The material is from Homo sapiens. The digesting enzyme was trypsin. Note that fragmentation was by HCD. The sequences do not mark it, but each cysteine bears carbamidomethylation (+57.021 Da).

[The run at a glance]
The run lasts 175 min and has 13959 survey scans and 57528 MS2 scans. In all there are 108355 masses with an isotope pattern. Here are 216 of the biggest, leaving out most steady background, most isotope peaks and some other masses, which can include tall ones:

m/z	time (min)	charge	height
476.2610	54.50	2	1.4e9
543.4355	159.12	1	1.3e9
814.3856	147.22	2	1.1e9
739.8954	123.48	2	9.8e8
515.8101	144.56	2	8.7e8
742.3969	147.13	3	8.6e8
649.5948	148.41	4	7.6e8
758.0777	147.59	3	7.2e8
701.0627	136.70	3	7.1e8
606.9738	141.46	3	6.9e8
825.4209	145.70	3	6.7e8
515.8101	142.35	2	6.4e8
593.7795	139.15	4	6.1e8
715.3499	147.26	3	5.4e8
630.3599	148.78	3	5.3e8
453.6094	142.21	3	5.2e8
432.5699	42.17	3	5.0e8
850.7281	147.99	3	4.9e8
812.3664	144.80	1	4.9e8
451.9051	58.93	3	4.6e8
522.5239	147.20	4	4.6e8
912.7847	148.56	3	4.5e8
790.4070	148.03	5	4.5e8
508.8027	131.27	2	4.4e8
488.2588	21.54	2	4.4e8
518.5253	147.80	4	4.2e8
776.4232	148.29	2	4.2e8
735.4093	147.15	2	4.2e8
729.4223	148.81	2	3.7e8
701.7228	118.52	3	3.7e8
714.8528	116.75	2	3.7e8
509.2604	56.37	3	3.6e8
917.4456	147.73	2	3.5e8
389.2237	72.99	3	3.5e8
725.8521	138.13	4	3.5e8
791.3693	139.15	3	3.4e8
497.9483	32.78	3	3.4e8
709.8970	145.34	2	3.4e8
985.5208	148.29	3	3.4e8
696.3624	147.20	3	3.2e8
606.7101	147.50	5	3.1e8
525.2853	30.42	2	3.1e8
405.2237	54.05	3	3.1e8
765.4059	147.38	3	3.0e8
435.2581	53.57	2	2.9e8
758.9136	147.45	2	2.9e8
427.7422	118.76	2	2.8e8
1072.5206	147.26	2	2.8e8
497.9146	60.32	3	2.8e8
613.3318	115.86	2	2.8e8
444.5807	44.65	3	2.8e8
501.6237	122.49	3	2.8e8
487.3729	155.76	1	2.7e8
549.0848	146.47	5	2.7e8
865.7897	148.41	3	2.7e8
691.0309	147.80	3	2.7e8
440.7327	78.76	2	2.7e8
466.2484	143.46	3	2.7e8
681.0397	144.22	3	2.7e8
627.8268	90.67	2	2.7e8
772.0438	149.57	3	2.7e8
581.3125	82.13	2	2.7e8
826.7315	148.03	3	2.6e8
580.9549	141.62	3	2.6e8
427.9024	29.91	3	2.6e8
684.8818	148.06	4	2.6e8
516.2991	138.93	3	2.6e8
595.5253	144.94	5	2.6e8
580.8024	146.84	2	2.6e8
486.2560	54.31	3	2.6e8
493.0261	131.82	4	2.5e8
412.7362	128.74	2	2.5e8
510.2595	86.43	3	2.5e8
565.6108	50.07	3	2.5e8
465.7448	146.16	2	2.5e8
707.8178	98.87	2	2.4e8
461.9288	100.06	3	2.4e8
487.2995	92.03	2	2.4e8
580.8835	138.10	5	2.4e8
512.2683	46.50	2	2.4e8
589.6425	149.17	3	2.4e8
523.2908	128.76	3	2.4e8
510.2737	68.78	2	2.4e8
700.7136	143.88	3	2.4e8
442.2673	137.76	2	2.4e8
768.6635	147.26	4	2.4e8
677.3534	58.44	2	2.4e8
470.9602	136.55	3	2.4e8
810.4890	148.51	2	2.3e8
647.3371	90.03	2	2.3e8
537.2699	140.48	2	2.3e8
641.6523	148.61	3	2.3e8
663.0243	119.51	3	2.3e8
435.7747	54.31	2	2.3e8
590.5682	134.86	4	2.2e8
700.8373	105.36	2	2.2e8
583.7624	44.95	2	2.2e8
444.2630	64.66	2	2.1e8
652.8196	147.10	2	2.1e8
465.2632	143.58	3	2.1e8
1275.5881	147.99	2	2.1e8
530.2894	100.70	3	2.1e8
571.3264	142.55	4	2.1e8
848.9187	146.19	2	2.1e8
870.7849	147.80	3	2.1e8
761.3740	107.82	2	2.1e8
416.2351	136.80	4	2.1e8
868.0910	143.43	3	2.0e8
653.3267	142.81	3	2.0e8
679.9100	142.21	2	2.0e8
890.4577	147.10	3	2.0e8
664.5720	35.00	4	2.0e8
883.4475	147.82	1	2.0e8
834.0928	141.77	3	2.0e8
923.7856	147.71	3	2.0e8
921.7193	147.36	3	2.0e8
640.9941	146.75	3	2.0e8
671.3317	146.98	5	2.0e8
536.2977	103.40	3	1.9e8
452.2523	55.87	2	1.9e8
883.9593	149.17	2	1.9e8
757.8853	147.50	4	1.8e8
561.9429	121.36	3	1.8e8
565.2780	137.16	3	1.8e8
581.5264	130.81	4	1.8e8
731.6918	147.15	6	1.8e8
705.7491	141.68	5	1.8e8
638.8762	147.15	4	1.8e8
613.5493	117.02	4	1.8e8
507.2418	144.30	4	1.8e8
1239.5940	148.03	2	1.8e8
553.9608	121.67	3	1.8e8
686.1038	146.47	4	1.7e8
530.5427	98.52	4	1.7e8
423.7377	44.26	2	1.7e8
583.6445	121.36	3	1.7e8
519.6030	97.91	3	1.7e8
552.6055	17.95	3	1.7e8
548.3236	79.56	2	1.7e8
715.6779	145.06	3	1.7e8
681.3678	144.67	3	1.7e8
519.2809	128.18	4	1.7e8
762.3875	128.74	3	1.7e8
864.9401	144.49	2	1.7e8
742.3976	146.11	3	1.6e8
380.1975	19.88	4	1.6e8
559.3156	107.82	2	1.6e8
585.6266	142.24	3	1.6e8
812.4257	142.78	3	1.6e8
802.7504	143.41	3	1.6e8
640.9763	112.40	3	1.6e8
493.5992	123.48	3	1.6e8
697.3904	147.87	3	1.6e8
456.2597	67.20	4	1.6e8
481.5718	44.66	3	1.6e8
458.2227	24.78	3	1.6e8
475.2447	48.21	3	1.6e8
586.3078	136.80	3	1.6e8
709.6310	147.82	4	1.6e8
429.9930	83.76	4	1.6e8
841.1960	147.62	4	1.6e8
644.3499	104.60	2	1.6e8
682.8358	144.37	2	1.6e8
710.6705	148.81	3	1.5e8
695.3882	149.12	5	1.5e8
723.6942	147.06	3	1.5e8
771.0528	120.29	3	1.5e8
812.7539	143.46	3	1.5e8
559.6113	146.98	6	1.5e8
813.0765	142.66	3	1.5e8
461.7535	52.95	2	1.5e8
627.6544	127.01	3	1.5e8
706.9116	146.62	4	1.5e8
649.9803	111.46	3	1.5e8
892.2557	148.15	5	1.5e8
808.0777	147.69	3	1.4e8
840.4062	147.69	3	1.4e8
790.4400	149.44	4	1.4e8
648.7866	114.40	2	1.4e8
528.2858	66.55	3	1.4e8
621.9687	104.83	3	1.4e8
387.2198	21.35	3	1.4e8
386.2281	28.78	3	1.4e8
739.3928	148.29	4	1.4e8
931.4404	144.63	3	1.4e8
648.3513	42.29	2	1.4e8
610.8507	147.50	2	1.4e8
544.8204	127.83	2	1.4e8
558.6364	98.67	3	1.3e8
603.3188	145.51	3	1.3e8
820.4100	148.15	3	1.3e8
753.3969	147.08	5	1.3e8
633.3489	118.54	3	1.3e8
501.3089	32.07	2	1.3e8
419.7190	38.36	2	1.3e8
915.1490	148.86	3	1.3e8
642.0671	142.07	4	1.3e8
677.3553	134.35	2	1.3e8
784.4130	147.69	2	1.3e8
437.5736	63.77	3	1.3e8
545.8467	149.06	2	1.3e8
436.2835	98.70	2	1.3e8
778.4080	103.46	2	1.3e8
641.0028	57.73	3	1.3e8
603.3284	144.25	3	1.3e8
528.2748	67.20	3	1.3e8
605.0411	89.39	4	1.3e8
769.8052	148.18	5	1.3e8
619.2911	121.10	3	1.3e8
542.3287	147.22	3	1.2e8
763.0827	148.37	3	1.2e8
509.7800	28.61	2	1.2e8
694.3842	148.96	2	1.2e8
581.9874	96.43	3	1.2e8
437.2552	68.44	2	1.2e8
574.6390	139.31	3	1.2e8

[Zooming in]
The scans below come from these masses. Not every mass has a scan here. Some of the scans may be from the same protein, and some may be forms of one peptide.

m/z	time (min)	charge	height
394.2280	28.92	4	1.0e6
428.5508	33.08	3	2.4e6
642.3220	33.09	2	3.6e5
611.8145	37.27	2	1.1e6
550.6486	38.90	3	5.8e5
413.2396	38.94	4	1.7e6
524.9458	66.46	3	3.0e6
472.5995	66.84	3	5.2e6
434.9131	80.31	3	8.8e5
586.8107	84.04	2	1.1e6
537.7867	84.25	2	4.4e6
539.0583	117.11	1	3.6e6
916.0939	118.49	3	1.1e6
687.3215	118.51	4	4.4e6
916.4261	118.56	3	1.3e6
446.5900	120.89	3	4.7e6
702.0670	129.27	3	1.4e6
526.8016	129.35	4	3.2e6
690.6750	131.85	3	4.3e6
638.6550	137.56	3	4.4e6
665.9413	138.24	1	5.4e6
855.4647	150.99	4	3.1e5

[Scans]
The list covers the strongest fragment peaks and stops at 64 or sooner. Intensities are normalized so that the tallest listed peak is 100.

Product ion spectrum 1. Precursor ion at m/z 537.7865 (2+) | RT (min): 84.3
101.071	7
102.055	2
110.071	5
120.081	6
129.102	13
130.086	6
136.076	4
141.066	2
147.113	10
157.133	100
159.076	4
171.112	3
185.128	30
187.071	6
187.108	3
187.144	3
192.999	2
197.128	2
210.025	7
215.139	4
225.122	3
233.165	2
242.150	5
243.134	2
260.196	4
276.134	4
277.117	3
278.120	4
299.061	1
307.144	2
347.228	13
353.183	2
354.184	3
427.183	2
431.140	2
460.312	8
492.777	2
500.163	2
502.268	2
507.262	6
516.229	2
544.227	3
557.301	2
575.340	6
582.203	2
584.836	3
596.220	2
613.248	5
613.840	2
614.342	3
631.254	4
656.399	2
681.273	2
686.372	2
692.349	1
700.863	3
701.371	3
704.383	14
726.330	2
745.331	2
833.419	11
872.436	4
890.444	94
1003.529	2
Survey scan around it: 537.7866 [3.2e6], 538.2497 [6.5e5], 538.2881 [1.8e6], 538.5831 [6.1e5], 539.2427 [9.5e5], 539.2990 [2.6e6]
Top hit: ALGEEDLSIK - confident, 99%
Explained peaks:
101.071	7	n/a
102.055	2	imm. E
110.071	5	n/a
120.081	6	n/a
129.102	13	y1-H2O
130.086	6	y1-NH3
136.076	4	n/a
141.066	2	n/a
147.113	10	y1
157.133	100	a2
159.076	4	int(GE-CO)
171.112	3	int(LG)
185.128	30	b2
187.071	6	int(GE)
187.108	3	n/a
187.144	3	n/a
192.999	2	n/a
197.128	2	n/a
210.025	7	n/a
215.139	4	n/a
225.122	3	n/a
233.165	2	n/a
242.150	5	b3
243.134	2	n/a
260.196	4	y2
276.134	4	n/a
277.117	3	n/a
278.120	4	n/a
299.061	1	n/a
307.144	2	n/a
347.228	13	y3
353.183	2	b4-H2O
354.184	3	n/a
427.183	2	n/a
431.140	2	int(GEED)
460.312	8	y4
492.777	2	n/a
500.163	2	n/a
502.268	2	y9^2
507.262	6	n/a
516.229	2	n/a
544.227	3	n/a
557.301	2	n/a
575.340	6	y5
582.203	2	n/a
584.836	3	n/a
596.220	2	n/a
613.248	5	n/a
613.840	2	n/a
614.342	3	n/a
631.254	4	n/a
656.399	2	n/a
681.273	2	n/a
686.372	2	y6-H2O
692.349	1	n/a
700.863	3	n/a
701.371	3	n/a
704.383	14	y6
726.330	2	n/a
745.331	2	n/a
833.419	11	y7
872.436	4	y8-H2O
890.444	94	y8
1003.529	2	y9

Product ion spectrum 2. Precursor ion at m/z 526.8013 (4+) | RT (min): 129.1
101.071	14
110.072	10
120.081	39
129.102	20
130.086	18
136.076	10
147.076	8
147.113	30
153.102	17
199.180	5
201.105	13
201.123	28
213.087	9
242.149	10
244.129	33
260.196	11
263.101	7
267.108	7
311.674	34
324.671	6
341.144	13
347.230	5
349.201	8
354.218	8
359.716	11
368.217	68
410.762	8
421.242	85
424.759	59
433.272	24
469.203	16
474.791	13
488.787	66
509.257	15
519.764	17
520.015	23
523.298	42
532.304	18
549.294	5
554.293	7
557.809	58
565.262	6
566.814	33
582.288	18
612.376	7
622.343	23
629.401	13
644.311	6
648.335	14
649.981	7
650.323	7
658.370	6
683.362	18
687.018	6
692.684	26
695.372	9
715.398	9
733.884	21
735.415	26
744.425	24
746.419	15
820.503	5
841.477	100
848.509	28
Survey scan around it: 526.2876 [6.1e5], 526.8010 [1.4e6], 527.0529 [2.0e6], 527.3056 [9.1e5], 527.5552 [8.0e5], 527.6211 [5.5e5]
Top hit: RQSHLLLQSSIPDQQLLK - confident, 99%
Explained peaks:
101.071	14	imm. Q
110.072	10	imm. H
120.081	39	n/a
129.102	20	y1-H2O
130.086	18	y1-NH3
136.076	10	n/a
147.076	8	n/a
147.113	30	y1
153.102	17	n/a
199.180	5	n/a
201.105	13	n/a
201.123	28	int(SI)
213.087	9	int(PD)
242.149	10	int(LQ)
244.129	33	n/a
260.196	11	y2
263.101	7	n/a
267.108	7	n/a
311.674	34	b5^2
324.671	6	n/a
341.144	13	int(PDQ)
347.230	5	n/a
349.201	8	n/a
354.218	8	n/a
359.716	11	n/a
368.217	68	b6^2
410.762	8	n/a
421.242	85	y7^2
424.759	59	b7^2
433.272	24	n/a
469.203	16	int(PDQQ)
474.791	13	n/a
488.787	66	b8^2
509.257	15	b4
519.764	17	n/a
520.015	23	n/a
523.298	42	b9-H2O^2
532.304	18	b9^2
549.294	5	n/a
554.293	7	n/a
557.809	58	n/a
565.262	6	n/a
566.814	33	b10-H2O^2
582.288	18	int(PDQQL)
612.376	7	y5-NH3
622.343	23	b5
629.401	13	y5
644.311	6	n/a
648.335	14	n/a
649.981	7	n/a
650.323	7	n/a
658.370	6	n/a
683.362	18	n/a
687.018	6	n/a
692.684	26	n/a
695.372	9	int(PDQQLL)
715.398	9	n/a
733.884	21	n/a
735.415	26	n/a
744.425	24	y6
746.419	15	n/a
820.503	5	n/a
841.477	100	y7
848.509	28	b7

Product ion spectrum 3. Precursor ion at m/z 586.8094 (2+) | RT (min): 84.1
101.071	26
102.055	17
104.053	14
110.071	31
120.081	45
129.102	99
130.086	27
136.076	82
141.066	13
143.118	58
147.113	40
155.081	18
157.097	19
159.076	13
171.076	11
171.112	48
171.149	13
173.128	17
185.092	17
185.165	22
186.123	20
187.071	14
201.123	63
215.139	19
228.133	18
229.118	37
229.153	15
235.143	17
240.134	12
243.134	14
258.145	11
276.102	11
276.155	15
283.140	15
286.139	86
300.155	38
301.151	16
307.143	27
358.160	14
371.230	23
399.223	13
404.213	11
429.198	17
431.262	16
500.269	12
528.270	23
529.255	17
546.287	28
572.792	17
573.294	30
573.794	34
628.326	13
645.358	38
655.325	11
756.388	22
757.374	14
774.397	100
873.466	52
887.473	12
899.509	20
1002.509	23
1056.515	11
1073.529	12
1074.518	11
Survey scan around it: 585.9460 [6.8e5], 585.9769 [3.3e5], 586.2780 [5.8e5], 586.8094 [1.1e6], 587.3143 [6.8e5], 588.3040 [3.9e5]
Top hit: ADIVEQLQEK - confident, 99%
Explained peaks:
101.071	26	imm. Q
102.055	17	imm. E
104.053	14	n/a
110.071	31	n/a
120.081	45	n/a
129.102	99	y1-H2O
130.086	27	y1-NH3
136.076	82	n/a
141.066	13	n/a
143.118	58	n/a
147.113	40	y1
155.081	18	n/a
157.097	19	n/a
159.076	13	a2
171.076	11	n/a
171.112	48	n/a
171.149	13	n/a
173.128	17	n/a
185.092	17	n/a
185.165	22	n/a
186.123	20	n/a
187.071	14	b2
201.123	63	n/a
215.139	19	n/a
228.133	18	n/a
229.118	37	n/a
229.153	15	n/a
235.143	17	n/a
240.134	12	n/a
243.134	14	n/a
258.145	11	y2-H2O
276.102	11	n/a
276.155	15	y2
283.140	15	n/a
286.139	86	n/a
300.155	38	b3
301.151	16	n/a
307.143	27	n/a
358.160	14	n/a
371.230	23	a4
399.223	13	b4
404.213	11	y3
429.198	17	n/a
431.262	16	n/a
500.269	12	y4-NH3
528.270	23	b5
529.255	17	n/a
546.287	28	n/a
572.792	17	n/a
573.294	30	n/a
573.794	34	n/a
628.326	13	y5-NH3
645.358	38	y5
655.325	11	n/a
756.388	22	y6-H2O
757.374	14	y6-NH3
774.397	100	y6
873.466	52	y7
887.473	12	n/a
899.509	20	n/a
1002.509	23	n/a
1056.515	11	n/a
1073.529	12	n/a
1074.518	11	n/a

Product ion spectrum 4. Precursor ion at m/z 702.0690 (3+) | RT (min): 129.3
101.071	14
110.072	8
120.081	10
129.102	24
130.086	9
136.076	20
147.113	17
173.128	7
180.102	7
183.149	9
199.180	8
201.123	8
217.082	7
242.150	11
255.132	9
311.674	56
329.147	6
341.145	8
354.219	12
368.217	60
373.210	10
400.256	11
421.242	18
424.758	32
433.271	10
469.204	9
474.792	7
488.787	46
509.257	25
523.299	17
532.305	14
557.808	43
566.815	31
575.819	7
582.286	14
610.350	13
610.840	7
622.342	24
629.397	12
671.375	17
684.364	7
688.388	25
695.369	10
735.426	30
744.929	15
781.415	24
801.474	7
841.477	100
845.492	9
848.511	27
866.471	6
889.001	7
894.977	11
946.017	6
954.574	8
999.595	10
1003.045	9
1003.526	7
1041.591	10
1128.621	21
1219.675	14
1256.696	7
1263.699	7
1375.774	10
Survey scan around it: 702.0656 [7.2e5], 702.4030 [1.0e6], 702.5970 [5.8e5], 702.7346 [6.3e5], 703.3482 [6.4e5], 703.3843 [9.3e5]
Same neutral mass as scan 2, at another charge and at about the same time. The peaks in common include that scan's b7, b7^2, b8^2, b9^2, y1, y5, y7 and y7^2.
Top hit: RQSHLLLQSSIPDQQLLK - confident, 99%
Explained peaks:
101.071	14	imm. Q
110.072	8	imm. H
120.081	10	n/a
129.102	24	y1-H2O
130.086	9	y1-NH3
136.076	20	n/a
147.113	17	y1
173.128	7	int(SI-CO)
180.102	7	n/a
183.149	9	n/a
199.180	8	n/a
201.123	8	int(SI)
217.082	7	n/a
242.150	11	int(LQ)
255.132	9	b4^2
311.674	56	b5^2
329.147	6	n/a
341.145	8	int(PDQ)
354.219	12	n/a
368.217	60	b6^2
373.210	10	n/a
400.256	11	n/a
421.242	18	y7^2
424.758	32	b7^2
433.271	10	n/a
469.204	9	int(PDQQ)
474.792	7	n/a
488.787	46	b8^2
509.257	25	b4
523.299	17	b9-H2O^2
532.305	14	b9^2
557.808	43	n/a
566.815	31	b10-H2O^2
575.819	7	b10^2
582.286	14	int(PDQQL)
610.350	13	n/a
610.840	7	n/a
622.342	24	b5
629.397	12	y5
671.375	17	n/a
684.364	7	n/a
688.388	25	n/a
695.369	10	int(PDQQLL)
735.426	30	b6
744.929	15	n/a
781.415	24	n/a
801.474	7	n/a
841.477	100	y7
845.492	9	n/a
848.511	27	b7
866.471	6	n/a
889.001	7	n/a
894.977	11	n/a
946.017	6	n/a
954.574	8	n/a
999.595	10	n/a
1003.045	9	n/a
1003.526	7	n/a
1041.591	10	y9
1128.621	21	y10
1219.675	14	n/a
1256.696	7	n/a
1263.699	7	n/a
1375.774	10	n/a

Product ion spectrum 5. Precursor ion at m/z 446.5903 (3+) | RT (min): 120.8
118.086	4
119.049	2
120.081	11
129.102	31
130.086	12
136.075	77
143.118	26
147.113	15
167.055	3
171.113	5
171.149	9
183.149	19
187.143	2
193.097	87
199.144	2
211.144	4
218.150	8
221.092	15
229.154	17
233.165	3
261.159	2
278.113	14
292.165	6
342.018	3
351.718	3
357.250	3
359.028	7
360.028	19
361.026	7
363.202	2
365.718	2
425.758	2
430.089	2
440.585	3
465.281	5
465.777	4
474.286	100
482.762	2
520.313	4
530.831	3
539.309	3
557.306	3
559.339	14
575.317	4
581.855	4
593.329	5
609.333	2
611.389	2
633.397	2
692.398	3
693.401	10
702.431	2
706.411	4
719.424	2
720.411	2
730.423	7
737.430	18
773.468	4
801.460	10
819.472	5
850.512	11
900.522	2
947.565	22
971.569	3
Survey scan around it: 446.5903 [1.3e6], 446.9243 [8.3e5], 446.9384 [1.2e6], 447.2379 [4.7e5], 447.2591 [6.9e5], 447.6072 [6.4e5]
Top hit: GYGLPISRLYAK - confident, 99%
Explained peaks:
118.086	4	n/a
119.049	2	n/a
120.081	11	n/a
129.102	31	y1-H2O
130.086	12	y1-NH3
136.075	77	imm. Y
143.118	26	int(GL-CO)
147.113	15	y1
167.055	3	n/a
171.113	5	int(GL)
171.149	9	n/a
183.149	19	int(LP-CO)
187.143	2	n/a
193.097	87	a2
199.144	2	n/a
211.144	4	int(LP)
218.150	8	y2
221.092	15	b2
229.154	17	n/a
233.165	3	n/a
261.159	2	n/a
278.113	14	b3
292.165	6	n/a
342.018	3	n/a
351.718	3	n/a
357.250	3	n/a
359.028	7	n/a
360.028	19	n/a
361.026	7	n/a
363.202	2	y3-H2O
365.718	2	n/a
425.758	2	y7^2
430.089	2	n/a
440.585	3	precursor-H2O^3
465.281	5	y8-H2O^2
465.777	4	y8-NH3^2
474.286	100	y8^2
482.762	2	n/a
520.313	4	n/a
530.831	3	y9^2
539.309	3	n/a
557.306	3	n/a
559.339	14	y10^2
575.317	4	n/a
581.855	4	n/a
593.329	5	n/a
609.333	2	n/a
611.389	2	n/a
633.397	2	n/a
692.398	3	n/a
693.401	10	n/a
702.431	2	n/a
706.411	4	n/a
719.424	2	y6-H2O
720.411	2	n/a
730.423	7	int(PISRLY)
737.430	18	y6
773.468	4	n/a
801.460	10	n/a
819.472	5	n/a
850.512	11	y7
900.522	2	n/a
947.565	22	y8
971.569	3	n/a

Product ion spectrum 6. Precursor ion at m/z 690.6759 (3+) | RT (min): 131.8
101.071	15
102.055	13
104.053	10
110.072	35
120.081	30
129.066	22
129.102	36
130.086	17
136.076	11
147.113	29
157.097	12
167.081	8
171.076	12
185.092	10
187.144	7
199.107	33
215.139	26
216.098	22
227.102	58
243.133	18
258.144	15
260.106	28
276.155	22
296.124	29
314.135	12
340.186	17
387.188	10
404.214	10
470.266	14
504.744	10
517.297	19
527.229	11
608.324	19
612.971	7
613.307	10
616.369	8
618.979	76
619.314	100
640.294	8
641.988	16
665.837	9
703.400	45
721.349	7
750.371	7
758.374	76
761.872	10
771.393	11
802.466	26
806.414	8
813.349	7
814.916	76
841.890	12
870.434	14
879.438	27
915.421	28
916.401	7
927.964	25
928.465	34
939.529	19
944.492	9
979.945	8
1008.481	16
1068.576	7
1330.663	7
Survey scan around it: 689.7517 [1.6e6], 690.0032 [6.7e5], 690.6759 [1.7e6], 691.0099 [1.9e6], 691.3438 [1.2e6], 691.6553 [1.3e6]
Top hit: AGSPELGQDFEHVSVLQEK - confident, 99%
Explained peaks:
101.071	15	a2
102.055	13	imm. E
104.053	10	n/a
110.072	35	imm. H
120.081	30	imm. F
129.066	22	b2
129.102	36	y1-H2O
130.086	17	y1-NH3
136.076	11	n/a
147.113	29	y1
157.097	12	int(SP-CO)
167.081	8	int(SP-H2O)
171.076	12	n/a
185.092	10	int(SP)
187.144	7	n/a
199.107	33	int(PE-CO)
215.139	26	int(EL-CO)
216.098	22	b3
227.102	58	int(PE)
243.133	18	int(EL)
258.144	15	y2-H2O
260.106	28	n/a
276.155	22	y2
296.124	29	int(SPE-H2O)
314.135	12	int(SPE)
340.186	17	int(PEL)
387.188	10	y3-NH3
404.214	10	y3
470.266	14	y8^2
504.744	10	n/a
517.297	19	y4
527.229	11	n/a
608.324	19	y10^2
612.971	7	n/a
613.307	10	n/a
616.369	8	y5
618.979	76	y16^3
619.314	100	y16^3+i
640.294	8	int(PELGQD)
641.988	16	n/a
665.837	9	y11^2
703.400	45	y6
721.349	7	y12-NH3^2
750.371	7	n/a
758.374	76	y13^2
761.872	10	n/a
771.393	11	n/a
802.466	26	y7
806.414	8	n/a
813.349	7	n/a
814.916	76	y14^2
841.890	12	n/a
870.434	14	y15-H2O^2
879.438	27	y15^2
915.421	28	n/a
916.401	7	n/a
927.964	25	y16^2
928.465	34	y16^2+i
939.529	19	y8
944.492	9	n/a
979.945	8	n/a
1008.481	16	n/a
1068.576	7	y9
1330.663	7	y11

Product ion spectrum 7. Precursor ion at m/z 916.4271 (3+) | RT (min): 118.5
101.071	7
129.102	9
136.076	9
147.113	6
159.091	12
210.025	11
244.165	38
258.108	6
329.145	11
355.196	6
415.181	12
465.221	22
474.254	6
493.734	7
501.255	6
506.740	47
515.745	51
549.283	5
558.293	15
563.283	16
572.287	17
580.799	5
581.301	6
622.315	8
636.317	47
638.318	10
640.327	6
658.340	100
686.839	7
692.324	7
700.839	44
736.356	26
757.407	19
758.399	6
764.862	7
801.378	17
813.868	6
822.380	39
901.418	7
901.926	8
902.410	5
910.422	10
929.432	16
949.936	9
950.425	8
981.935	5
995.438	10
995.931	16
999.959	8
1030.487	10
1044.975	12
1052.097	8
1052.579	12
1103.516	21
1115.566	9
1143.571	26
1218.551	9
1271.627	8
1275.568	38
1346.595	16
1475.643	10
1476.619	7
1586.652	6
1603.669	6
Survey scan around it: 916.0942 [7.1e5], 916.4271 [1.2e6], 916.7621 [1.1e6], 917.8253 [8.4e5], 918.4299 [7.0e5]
Top hit: SAWRHYQTIQEAGDWCVPSTEPK with an M+1 precursor - confident, 99%
Explained peaks:
101.071	7	imm. Q
129.102	9	y1-H2O
136.076	9	imm. Y
147.113	6	y1
159.091	12	imm. W
210.025	11	n/a
244.165	38	y2
258.108	6	int(QE)
329.145	11	int(QEA)
355.196	6	y3-H2O
415.181	12	int(PSTE)
465.221	22	b7^2
474.254	6	y4
493.734	7	n/a
501.255	6	b4
506.740	47	b8-H2O^2
515.745	51	b8^2
549.283	5	n/a
558.293	15	n/a
563.283	16	b9-H2O^2
572.287	17	b9^2
580.799	5	n/a
581.301	6	n/a
622.315	8	n/a
636.317	47	b10^2
638.318	10	b5
640.327	6	y6-H2O
658.340	100	y6
686.839	7	n/a
692.324	7	b11-NH3^2
700.839	44	b11^2
736.356	26	b12^2
757.407	19	y7
758.399	6	n/a
764.862	7	b13^2
801.378	17	b6
813.868	6	b14-NH3^2
822.380	39	b14^2
901.418	7	n/a
901.926	8	n/a
902.410	5	n/a
910.422	10	precursor-NH3^3
929.432	16	b7
949.936	9	n/a
950.425	8	n/a
981.935	5	n/a
995.438	10	b16^2
995.931	16	n/a
999.959	8	n/a
1030.487	10	b8
1044.975	12	b17^2
1052.097	8	n/a
1052.579	12	n/a
1103.516	21	y9
1115.566	9	a9
1143.571	26	b9
1218.551	9	y10
1271.627	8	b10
1275.568	38	y11
1346.595	16	y12
1475.643	10	y13
1476.619	7	n/a
1586.652	6	n/a
1603.669	6	n/a

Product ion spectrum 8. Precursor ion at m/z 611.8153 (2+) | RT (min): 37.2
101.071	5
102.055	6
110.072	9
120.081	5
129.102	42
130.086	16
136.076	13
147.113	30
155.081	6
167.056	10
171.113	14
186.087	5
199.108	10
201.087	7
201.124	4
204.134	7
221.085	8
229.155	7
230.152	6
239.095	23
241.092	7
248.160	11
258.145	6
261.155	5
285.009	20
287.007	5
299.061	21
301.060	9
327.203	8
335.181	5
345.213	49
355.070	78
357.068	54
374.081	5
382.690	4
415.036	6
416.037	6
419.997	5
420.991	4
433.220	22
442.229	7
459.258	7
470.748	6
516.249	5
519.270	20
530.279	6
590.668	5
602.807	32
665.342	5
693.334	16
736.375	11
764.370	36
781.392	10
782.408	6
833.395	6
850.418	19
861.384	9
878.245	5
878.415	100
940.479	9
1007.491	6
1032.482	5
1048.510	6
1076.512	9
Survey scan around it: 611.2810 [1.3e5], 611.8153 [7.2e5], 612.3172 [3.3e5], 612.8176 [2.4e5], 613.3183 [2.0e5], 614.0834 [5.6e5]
Top hit: unassigned

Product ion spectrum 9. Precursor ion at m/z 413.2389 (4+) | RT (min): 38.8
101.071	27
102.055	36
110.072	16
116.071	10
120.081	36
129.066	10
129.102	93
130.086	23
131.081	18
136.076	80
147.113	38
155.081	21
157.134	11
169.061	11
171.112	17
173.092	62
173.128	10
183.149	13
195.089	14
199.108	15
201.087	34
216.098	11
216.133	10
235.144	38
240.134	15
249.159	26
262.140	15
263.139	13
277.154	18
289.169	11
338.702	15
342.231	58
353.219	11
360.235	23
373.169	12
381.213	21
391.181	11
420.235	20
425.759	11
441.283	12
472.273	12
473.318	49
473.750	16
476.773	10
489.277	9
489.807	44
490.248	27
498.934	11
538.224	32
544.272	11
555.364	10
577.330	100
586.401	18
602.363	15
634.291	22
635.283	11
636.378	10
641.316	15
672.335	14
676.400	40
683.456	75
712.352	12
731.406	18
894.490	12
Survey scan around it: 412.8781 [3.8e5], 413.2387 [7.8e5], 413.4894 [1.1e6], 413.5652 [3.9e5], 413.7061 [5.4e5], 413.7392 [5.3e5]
Top hit: AEQSKQPPTPLLGRK - confident, 99%
Explained peaks:
101.071	27	imm. Q
102.055	36	imm. E
110.072	16	n/a
116.071	10	n/a
120.081	36	n/a
129.066	10	n/a
129.102	93	y1-H2O
130.086	23	y1-NH3
131.081	18	n/a
136.076	80	n/a
147.113	38	y1
155.081	21	n/a
157.134	11	n/a
169.061	11	n/a
171.112	17	n/a
173.092	62	a2
173.128	10	n/a
183.149	13	n/a
195.089	14	n/a
199.108	15	n/a
201.087	34	b2
216.098	11	n/a
216.133	10	n/a
235.144	38	n/a
240.134	15	n/a
249.159	26	n/a
262.140	15	n/a
263.139	13	n/a
277.154	18	n/a
289.169	11	n/a
338.702	15	n/a
342.231	58	y6^2
353.219	11	n/a
360.235	23	y3
373.169	12	n/a
381.213	21	n/a
391.181	11	n/a
420.235	20	n/a
425.759	11	n/a
441.283	12	y8^2
472.273	12	n/a
473.318	49	y4
473.750	16	n/a
476.773	10	n/a
489.277	9	n/a
489.807	44	y9^2
490.248	27	n/a
498.934	11	n/a
538.224	32	n/a
544.272	11	b5
555.364	10	n/a
577.330	100	n/a
586.401	18	y5
602.363	15	n/a
634.291	22	n/a
635.283	11	n/a
636.378	10	n/a
641.316	15	n/a
672.335	14	b6
676.400	40	n/a
683.456	75	y6
712.352	12	n/a
731.406	18	n/a
894.490	12	n/a

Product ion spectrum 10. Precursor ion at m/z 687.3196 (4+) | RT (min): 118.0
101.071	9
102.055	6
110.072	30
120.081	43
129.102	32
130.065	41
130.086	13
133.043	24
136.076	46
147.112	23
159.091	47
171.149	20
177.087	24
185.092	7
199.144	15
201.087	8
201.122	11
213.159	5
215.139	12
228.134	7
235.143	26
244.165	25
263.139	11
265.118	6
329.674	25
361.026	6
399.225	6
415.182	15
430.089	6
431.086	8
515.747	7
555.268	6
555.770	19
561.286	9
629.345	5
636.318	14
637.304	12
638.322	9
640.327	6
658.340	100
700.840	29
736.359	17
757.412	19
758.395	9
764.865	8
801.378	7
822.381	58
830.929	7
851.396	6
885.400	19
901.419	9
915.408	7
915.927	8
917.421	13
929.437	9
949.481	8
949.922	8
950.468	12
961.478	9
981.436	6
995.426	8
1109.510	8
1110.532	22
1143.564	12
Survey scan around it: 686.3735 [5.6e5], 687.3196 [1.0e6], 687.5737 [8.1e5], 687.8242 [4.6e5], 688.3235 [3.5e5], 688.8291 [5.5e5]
Top hit: SAWRHYQTIQEAGDWCVPSTEPK - confident, 99%
Explained peaks:
101.071	9	imm. Q
102.055	6	imm. E
110.072	30	imm. H
120.081	43	n/a
129.102	32	y1-H2O
130.065	41	n/a
130.086	13	y1-NH3
133.043	24	imm. C(cam)
136.076	46	imm. Y
147.112	23	y1
159.091	47	imm. W
171.149	20	n/a
177.087	24	n/a
185.092	7	int(PS)
199.144	15	n/a
201.087	8	int(EA)
201.122	11	n/a
213.159	5	n/a
215.139	12	int(TI)
228.134	7	n/a
235.143	26	n/a
244.165	25	y2
263.139	11	n/a
265.118	6	n/a
329.674	25	y6^2
361.026	6	n/a
399.225	6	n/a
415.182	15	int(PSTE)
430.089	6	n/a
431.086	8	n/a
515.747	7	b8^2
555.268	6	n/a
555.770	19	n/a
561.286	9	y5
629.345	5	n/a
636.318	14	b10^2
637.304	12	n/a
638.322	9	b5
640.327	6	y6-H2O
658.340	100	y6
700.840	29	b11^2
736.359	17	b12^2
757.412	19	y7
758.395	9	n/a
764.865	8	b13^2
801.378	7	b6
822.381	58	b14^2
830.929	7	n/a
851.396	6	n/a
885.400	19	n/a
901.419	9	n/a
915.408	7	b15^2
915.927	8	n/a
917.421	13	n/a
929.437	9	b7
949.481	8	n/a
949.922	8	n/a
950.468	12	n/a
961.478	9	n/a
981.436	6	n/a
995.426	8	b16^2
1109.510	8	n/a
1110.532	22	n/a
1143.564	12	b9

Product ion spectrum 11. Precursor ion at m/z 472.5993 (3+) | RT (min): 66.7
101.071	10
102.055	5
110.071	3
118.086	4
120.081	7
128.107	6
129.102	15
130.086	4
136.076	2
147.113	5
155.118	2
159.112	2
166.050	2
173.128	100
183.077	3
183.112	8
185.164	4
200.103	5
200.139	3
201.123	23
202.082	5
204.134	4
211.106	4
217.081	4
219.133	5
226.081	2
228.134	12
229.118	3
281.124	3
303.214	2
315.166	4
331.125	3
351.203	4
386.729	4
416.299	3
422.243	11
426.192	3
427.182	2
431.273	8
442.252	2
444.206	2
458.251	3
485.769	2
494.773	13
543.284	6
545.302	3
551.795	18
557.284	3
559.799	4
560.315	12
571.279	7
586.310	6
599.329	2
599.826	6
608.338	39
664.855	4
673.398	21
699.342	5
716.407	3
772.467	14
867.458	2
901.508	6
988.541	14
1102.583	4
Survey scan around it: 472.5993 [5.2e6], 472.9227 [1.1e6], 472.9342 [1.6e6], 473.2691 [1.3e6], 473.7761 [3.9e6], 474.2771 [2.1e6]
Top hit: TVLNSEVLEQRK - confident, 99%
Explained peaks:
101.071	10	imm. Q
102.055	5	imm. E
110.071	3	n/a
118.086	4	n/a
120.081	7	n/a
128.107	6	n/a
129.102	15	y1-H2O
130.086	4	y1-NH3
136.076	2	n/a
147.113	5	y1
155.118	2	n/a
159.112	2	n/a
166.050	2	n/a
173.128	100	a2
183.077	3	n/a
183.112	8	b2-H2O
185.164	4	n/a
200.103	5	n/a
200.139	3	int(LN-CO)
201.123	23	b2
202.082	5	int(NS)
204.134	4	n/a
211.106	4	int(EV-H2O)
217.081	4	int(SE)
219.133	5	n/a
226.081	2	n/a
228.134	12	int(LN)
229.118	3	int(EV)
281.124	3	n/a
303.214	2	y2
315.166	4	int(LNS)
331.125	3	int(NSE)
351.203	4	n/a
386.729	4	n/a
416.299	3	n/a
422.243	11	n/a
426.192	3	n/a
427.182	2	n/a
431.273	8	y3
442.252	2	y7-H2O^2
444.206	2	int(LNSE)
458.251	3	n/a
485.769	2	y8-H2O^2
494.773	13	y8^2
543.284	6	y4-NH3
545.302	3	n/a
551.795	18	y9^2
557.284	3	n/a
559.799	4	n/a
560.315	12	y4
571.279	7	n/a
586.310	6	n/a
599.329	2	y10-H2O^2
599.826	6	y10-NH3^2
608.338	39	y10^2
664.855	4	n/a
673.398	21	y5
699.342	5	n/a
716.407	3	n/a
772.467	14	y6
867.458	2	n/a
901.508	6	y7
988.541	14	y8
1102.583	4	y9

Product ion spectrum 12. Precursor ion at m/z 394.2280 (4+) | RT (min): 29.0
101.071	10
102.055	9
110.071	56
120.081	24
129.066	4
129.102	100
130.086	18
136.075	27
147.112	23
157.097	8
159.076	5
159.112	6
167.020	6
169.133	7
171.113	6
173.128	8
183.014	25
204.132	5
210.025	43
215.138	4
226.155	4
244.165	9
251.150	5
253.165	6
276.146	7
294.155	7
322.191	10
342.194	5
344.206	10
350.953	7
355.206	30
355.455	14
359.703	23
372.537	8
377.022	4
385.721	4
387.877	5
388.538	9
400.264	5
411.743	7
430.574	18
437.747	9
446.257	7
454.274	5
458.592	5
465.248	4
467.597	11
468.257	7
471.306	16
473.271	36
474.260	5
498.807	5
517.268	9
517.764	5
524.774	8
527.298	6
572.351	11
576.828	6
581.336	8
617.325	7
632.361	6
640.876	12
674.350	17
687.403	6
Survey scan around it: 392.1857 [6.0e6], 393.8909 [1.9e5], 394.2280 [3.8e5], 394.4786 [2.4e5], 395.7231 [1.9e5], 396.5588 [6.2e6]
Top hit: GVHLRPVN[Deamidated]QTARPK - probable, 85%
Explained peaks:
101.071	10	imm. Q
102.055	9	n/a
110.071	56	imm. H
120.081	24	n/a
129.066	4	n/a
129.102	100	a2
130.086	18	y1-NH3
136.075	27	n/a
147.112	23	y1
157.097	8	b2
159.076	5	n/a
159.112	6	n/a
167.020	6	n/a
169.133	7	n/a
171.113	6	n/a
173.128	8	n/a
183.014	25	n/a
204.132	5	n/a
210.025	43	n/a
215.138	4	n/a
226.155	4	y2-H2O
244.165	9	y2
251.150	5	int(HL)
253.165	6	n/a
276.146	7	b3-H2O
294.155	7	b3
322.191	10	b6-NH3^2
342.194	5	y6-NH3^2
344.206	10	n/a
350.953	7	n/a
355.206	30	y12^4
355.455	14	y12^4+i
359.703	23	n/a
372.537	8	n/a
377.022	4	n/a
385.721	4	n/a
387.877	5	n/a
388.538	9	n/a
400.264	5	y3
411.743	7	n/a
430.574	18	n/a
437.747	9	b8^2
446.257	7	n/a
454.274	5	y4-NH3
458.592	5	n/a
465.248	4	n/a
467.597	11	n/a
468.257	7	int(RPVN[Deamidated])
471.306	16	y4
473.271	36	y12^3
474.260	5	n/a
498.807	5	n/a
517.268	9	n/a
517.764	5	n/a
524.774	8	n/a
527.298	6	n/a
572.351	11	y5
576.828	6	n/a
581.336	8	n/a
617.325	7	n/a
632.361	6	y11-NH3^2
640.876	12	y11^2
674.350	17	n/a
687.403	6	n/a

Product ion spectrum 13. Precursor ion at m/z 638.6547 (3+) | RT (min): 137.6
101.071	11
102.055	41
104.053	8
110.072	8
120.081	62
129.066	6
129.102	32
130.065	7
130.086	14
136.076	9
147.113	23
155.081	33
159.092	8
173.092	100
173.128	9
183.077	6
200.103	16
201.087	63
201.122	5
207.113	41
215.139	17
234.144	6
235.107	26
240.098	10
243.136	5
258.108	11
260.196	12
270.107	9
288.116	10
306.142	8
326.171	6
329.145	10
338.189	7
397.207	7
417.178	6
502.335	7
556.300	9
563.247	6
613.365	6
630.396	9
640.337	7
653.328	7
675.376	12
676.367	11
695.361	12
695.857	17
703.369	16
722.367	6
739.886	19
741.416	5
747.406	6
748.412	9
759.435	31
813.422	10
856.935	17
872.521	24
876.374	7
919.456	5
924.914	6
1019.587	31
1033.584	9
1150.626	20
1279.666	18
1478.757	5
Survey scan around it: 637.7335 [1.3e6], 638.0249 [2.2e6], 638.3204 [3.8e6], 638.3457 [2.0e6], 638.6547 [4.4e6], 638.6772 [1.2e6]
Top hit: AESFAQEMFIEQNKLK with an M+1 precursor - confident, 99%
Explained peaks:
101.071	11	imm. Q
102.055	41	imm. E
104.053	8	imm. M
110.072	8	n/a
120.081	62	imm. F
129.066	6	n/a
129.102	32	y1-H2O
130.065	7	n/a
130.086	14	y1-NH3
136.076	9	n/a
147.113	23	y1
155.081	33	n/a
159.092	8	n/a
173.092	100	a2
173.128	9	n/a
183.077	6	b2-H2O
200.103	16	int(AQ)
201.087	63	b2
201.122	5	n/a
207.113	41	int(SF-CO)
215.139	17	int(IE-CO)
234.144	6	n/a
235.107	26	int(SF)
240.098	10	int(QE-H2O)
243.136	5	int(IE)
258.108	11	int(QE)
260.196	12	y2
270.107	9	b3-H2O
288.116	10	b3
306.142	8	int(SFA)
326.171	6	n/a
329.145	10	int(AQE)
338.189	7	n/a
397.207	7	n/a
417.178	6	b4-H2O
502.335	7	y4
556.300	9	n/a
563.247	6	n/a
613.365	6	y5-NH3
630.396	9	y5
640.337	7	y10^2
653.328	7	n/a
675.376	12	n/a
676.367	11	n/a
695.361	12	y11-H2O^2
695.857	17	y11-NH3^2
703.369	16	n/a
722.367	6	n/a
739.886	19	y12^2
741.416	5	y6-H2O
747.406	6	n/a
748.412	9	n/a
759.435	31	y6
813.422	10	y13^2
856.935	17	y14^2
872.521	24	y7
876.374	7	n/a
919.456	5	n/a
924.914	6	n/a
1019.587	31	y8
1033.584	9	n/a
1150.626	20	y9
1279.666	18	y10
1478.757	5	y12

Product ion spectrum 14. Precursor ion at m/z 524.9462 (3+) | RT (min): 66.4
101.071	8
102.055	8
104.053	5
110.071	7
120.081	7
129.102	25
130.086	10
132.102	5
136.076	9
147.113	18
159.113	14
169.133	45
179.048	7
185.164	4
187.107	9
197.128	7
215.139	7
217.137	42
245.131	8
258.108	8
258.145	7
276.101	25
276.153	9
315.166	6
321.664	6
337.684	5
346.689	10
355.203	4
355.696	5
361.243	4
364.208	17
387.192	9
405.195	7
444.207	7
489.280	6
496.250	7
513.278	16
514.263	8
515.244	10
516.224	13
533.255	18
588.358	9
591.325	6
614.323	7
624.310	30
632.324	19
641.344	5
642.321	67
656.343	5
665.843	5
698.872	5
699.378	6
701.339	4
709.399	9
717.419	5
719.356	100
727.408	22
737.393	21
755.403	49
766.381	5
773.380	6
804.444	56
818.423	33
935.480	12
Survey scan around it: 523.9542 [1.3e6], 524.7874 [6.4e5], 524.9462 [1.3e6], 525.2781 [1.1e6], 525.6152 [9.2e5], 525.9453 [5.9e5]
Top hit: ELRDQIVSVQEEK - confident, 99%
Explained peaks:
101.071	8	imm. Q
102.055	8	a1
104.053	5	n/a
110.071	7	n/a
120.081	7	n/a
129.102	25	y1-H2O
130.086	10	y1-NH3
132.102	5	n/a
136.076	9	n/a
147.113	18	y1
159.113	14	int(VS-CO)
169.133	45	n/a
179.048	7	n/a
185.164	4	n/a
187.107	9	int(VS)
197.128	7	n/a
215.139	7	a2
217.137	42	n/a
245.131	8	n/a
258.108	8	int(QE)
258.145	7	y2-H2O
276.101	25	n/a
276.153	9	y2
315.166	6	int(SVQ)
321.664	6	b5^2
337.684	5	n/a
346.689	10	n/a
355.203	4	n/a
355.696	5	n/a
361.243	4	n/a
364.208	17	n/a
387.192	9	n/a
405.195	7	y3
444.207	7	int(SVQE)
489.280	6	n/a
496.250	7	b4-H2O
513.278	16	int(LRDQ)
514.263	8	b4
515.244	10	y4-H2O
516.224	13	y4-NH3
533.255	18	y4
588.358	9	n/a
591.325	6	n/a
614.323	7	a5
624.310	30	b5-H2O
632.324	19	y5
641.344	5	n/a
642.321	67	b5
656.343	5	n/a
665.843	5	n/a
698.872	5	n/a
699.378	6	n/a
701.339	4	y6-H2O
709.399	9	n/a
717.419	5	n/a
719.356	100	y6
727.408	22	a6
737.393	21	b6-H2O
755.403	49	b6
766.381	5	n/a
773.380	6	n/a
804.444	56	n/a
818.423	33	y7
935.480	12	n/a

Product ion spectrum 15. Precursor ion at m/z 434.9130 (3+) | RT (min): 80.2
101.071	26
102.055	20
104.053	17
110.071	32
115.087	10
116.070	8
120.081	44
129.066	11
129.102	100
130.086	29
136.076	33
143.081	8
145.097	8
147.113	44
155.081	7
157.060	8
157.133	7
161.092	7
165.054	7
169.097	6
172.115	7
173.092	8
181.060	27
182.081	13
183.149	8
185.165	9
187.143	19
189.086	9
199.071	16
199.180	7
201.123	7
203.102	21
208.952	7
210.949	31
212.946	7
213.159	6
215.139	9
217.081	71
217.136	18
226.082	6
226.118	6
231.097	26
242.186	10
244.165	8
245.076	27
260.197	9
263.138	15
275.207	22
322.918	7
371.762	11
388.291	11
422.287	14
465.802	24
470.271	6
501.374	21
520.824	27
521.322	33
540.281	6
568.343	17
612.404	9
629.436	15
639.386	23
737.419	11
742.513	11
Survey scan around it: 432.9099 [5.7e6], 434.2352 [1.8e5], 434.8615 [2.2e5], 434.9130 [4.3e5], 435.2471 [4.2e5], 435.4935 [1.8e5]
Top hit: DEQSTLQLLKK - confident, 99%
Explained peaks:
101.071	26	imm. Q
102.055	20	imm. E
104.053	17	n/a
110.071	32	n/a
115.087	10	n/a
116.070	8	n/a
120.081	44	n/a
129.066	11	n/a
129.102	100	y1-H2O
130.086	29	y1-NH3
136.076	33	n/a
143.081	8	n/a
145.097	8	n/a
147.113	44	y1
155.081	7	n/a
157.060	8	n/a
157.133	7	n/a
161.092	7	n/a
165.054	7	n/a
169.097	6	n/a
172.115	7	n/a
173.092	8	n/a
181.060	27	n/a
182.081	13	n/a
183.149	8	n/a
185.165	9	n/a
187.143	19	n/a
189.086	9	n/a
199.071	16	n/a
199.180	7	n/a
201.123	7	n/a
203.102	21	n/a
208.952	7	n/a
210.949	31	n/a
212.946	7	n/a
213.159	6	n/a
215.139	9	n/a
217.081	71	a2
217.136	18	n/a
226.082	6	n/a
226.118	6	n/a
231.097	26	n/a
242.186	10	n/a
244.165	8	n/a
245.076	27	b2
260.197	9	n/a
263.138	15	n/a
275.207	22	y2
322.918	7	n/a
371.762	11	y6^2
388.291	11	y3
422.287	14	y7^2
465.802	24	y8^2
470.271	6	n/a
501.374	21	y4
520.824	27	y9-H2O^2
521.322	33	y9-NH3^2
540.281	6	n/a
568.343	17	n/a
612.404	9	y5-NH3
629.436	15	y5
639.386	23	n/a
737.419	11	n/a
742.513	11	y6

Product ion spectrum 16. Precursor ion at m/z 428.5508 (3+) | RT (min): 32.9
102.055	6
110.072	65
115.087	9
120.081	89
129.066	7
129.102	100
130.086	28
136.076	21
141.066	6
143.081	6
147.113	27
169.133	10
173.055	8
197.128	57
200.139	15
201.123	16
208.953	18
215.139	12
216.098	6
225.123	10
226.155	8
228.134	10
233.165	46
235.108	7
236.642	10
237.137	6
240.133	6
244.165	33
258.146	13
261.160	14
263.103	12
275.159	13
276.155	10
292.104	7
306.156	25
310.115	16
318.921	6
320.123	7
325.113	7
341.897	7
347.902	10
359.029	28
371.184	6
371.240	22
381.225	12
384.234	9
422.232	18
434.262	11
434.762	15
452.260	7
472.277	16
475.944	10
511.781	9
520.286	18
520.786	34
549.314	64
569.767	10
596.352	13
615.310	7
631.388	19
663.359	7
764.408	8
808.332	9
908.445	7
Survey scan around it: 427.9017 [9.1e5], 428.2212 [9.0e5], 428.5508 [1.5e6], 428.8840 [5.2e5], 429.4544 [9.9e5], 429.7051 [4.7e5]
Top hit: IFDGSTNPAHPK - confident, 99%
Explained peaks:
102.055	6	n/a
110.072	65	imm. H
115.087	9	n/a
120.081	89	imm. F
129.066	7	n/a
129.102	100	y1-H2O
130.086	28	y1-NH3
136.076	21	n/a
141.066	6	n/a
143.081	6	n/a
147.113	27	y1
169.133	10	n/a
173.055	8	n/a
197.128	57	n/a
200.139	15	n/a
201.123	16	n/a
208.953	18	n/a
215.139	12	n/a
216.098	6	n/a
225.123	10	n/a
226.155	8	y2-H2O
228.134	10	n/a
233.165	46	a2
235.108	7	n/a
236.642	10	n/a
237.137	6	n/a
240.133	6	n/a
244.165	33	y2
258.146	13	n/a
261.160	14	b2
263.103	12	n/a
275.159	13	y5^2
276.155	10	n/a
292.104	7	n/a
306.156	25	int(PAH)
310.115	16	n/a
318.921	6	n/a
320.123	7	int(FDG)
325.113	7	n/a
341.897	7	n/a
347.902	10	n/a
359.029	28	n/a
371.184	6	n/a
371.240	22	n/a
381.225	12	y3
384.234	9	n/a
422.232	18	n/a
434.262	11	n/a
434.762	15	n/a
452.260	7	y4
472.277	16	n/a
475.944	10	n/a
511.781	9	n/a
520.286	18	n/a
520.786	34	n/a
549.314	64	y5
569.767	10	n/a
596.352	13	n/a
615.310	7	n/a
631.388	19	n/a
663.359	7	y6
764.408	8	y7
808.332	9	n/a
908.445	7	n/a

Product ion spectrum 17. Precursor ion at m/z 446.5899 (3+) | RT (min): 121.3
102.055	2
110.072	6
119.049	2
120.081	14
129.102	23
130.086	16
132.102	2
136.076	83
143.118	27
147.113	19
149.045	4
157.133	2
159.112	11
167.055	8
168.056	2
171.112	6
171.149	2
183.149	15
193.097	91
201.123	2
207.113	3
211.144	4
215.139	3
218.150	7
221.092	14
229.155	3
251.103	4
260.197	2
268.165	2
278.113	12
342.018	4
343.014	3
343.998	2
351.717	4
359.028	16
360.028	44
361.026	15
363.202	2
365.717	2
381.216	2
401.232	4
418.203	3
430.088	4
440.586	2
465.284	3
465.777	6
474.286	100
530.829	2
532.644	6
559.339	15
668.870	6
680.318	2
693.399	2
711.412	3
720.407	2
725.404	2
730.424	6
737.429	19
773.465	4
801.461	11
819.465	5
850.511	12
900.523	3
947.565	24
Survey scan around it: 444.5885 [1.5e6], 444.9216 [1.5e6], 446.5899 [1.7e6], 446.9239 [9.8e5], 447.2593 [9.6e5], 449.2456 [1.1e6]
Same precursor as scan 5. The peaks in common include scan 5's y1, y2, y6, y7, y8, y8^2, y9^2 and y10^2.
Top hit: GYGLPISRLYAK - confident, 99%
Explained peaks:
102.055	2	n/a
110.072	6	n/a
119.049	2	n/a
120.081	14	n/a
129.102	23	y1-H2O
130.086	16	y1-NH3
132.102	2	n/a
136.076	83	imm. Y
143.118	27	int(GL-CO)
147.113	19	y1
149.045	4	n/a
157.133	2	n/a
159.112	11	n/a
167.055	8	n/a
168.056	2	n/a
171.112	6	int(GL)
171.149	2	n/a
183.149	15	int(LP-CO)
193.097	91	a2
201.123	2	y2-NH3
207.113	3	n/a
211.144	4	int(LP)
215.139	3	n/a
218.150	7	y2
221.092	14	b2
229.155	3	n/a
251.103	4	n/a
260.197	2	n/a
268.165	2	int(GLP)
278.113	12	b3
342.018	4	n/a
343.014	3	n/a
343.998	2	n/a
351.717	4	n/a
359.028	16	n/a
360.028	44	n/a
361.026	15	n/a
363.202	2	y3-H2O
365.717	2	n/a
381.216	2	y3
401.232	4	n/a
418.203	3	n/a
430.088	4	n/a
440.586	2	precursor-H2O^3
465.284	3	y8-H2O^2
465.777	6	y8-NH3^2
474.286	100	y8^2
530.829	2	y9^2
532.644	6	n/a
559.339	15	y10^2
668.870	6	n/a
680.318	2	n/a
693.399	2	n/a
711.412	3	n/a
720.407	2	y6-NH3
725.404	2	n/a
730.424	6	int(PISRLY)
737.429	19	y6
773.465	4	n/a
801.461	11	n/a
819.465	5	n/a
850.511	12	y7
900.523	3	n/a
947.565	24	y8

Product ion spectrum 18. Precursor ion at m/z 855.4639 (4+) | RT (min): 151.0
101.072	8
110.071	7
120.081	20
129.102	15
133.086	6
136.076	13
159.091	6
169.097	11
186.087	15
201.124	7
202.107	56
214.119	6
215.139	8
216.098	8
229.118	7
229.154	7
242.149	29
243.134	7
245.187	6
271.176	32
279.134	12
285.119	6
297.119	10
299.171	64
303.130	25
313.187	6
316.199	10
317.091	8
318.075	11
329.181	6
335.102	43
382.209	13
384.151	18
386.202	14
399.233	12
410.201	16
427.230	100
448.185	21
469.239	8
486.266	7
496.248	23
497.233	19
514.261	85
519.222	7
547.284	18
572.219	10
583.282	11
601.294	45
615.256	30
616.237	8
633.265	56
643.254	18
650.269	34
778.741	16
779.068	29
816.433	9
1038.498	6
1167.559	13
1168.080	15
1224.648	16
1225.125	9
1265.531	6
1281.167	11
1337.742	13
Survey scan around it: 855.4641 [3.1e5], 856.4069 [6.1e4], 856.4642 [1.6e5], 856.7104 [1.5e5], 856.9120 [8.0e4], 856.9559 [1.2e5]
Top hit: unknown

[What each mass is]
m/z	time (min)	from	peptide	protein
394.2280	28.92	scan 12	GVHLRPVN[Deamidated]QTARPK	SHTN1
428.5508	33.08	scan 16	IFDGSTNPAHPK	PDK2
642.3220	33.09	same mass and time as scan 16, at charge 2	IFDGSTNPAHPK	PDK2
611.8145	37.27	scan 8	not assigned	-
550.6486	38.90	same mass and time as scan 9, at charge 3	AEQSKQPPTPLLGRK	SPTBN4
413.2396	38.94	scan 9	AEQSKQPPTPLLGRK	SPTBN4
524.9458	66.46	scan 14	ELRDQIVSVQEEK	SHTN1
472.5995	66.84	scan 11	TVLNSEVLEQRK	SHTN1
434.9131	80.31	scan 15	DEQSTLQLLKK	SPTBN4
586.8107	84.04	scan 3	ADIVEQLQEK	SPTBN4
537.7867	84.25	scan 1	ALGEEDLSIK	PDK2
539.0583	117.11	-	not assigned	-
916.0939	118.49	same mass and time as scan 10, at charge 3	SAWRHYQTIQEAGDWCVPSTEPK	PDK2
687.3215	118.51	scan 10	SAWRHYQTIQEAGDWCVPSTEPK	PDK2
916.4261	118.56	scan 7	SAWRHYQTIQEAGDWCVPSTEPK with an M+1 precursor	PDK2
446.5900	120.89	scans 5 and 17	GYGLPISRLYAK	PDK2 (or a close relative)
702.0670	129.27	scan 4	RQSHLLLQSSIPDQQLLK	SHTN1
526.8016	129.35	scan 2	RQSHLLLQSSIPDQQLLK	SHTN1
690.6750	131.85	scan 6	AGSPELGQDFEHVSVLQEK	SPTBN4
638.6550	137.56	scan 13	AESFAQEMFIEQNKLK with an M+1 precursor	SHTN1
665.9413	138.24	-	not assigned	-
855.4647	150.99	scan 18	not assigned	-

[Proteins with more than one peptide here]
- Scans 1, 5, 7, 10, 16 and 17: 4 peptides of [Pyruvate dehydrogenase (acetyl-transferring)] kinase isozyme 2, mitochondrial (PDK2, Q15119). These scans cover residues 175-186, 278-287, 327-338 and 377-399 of its 407 residues. 1 of the peptides could also come from a close relative.
- Scans 2, 4, 11, 12, 13 and 14: 5 peptides of Shootin-1 (SHTN1, A0MZ66). These scans cover residues 146-158, 187-198, 231-264 and 420-433 of its 631 residues.
- Scans 3, 6, 9 and 15: 4 peptides of Spectrin beta chain, non-erythrocytic 4 (SPTBN4, Q9H254). These scans cover residues 1652-1662, 1750-1768, 2118-2132 and 2324-2333 of its 2564 residues.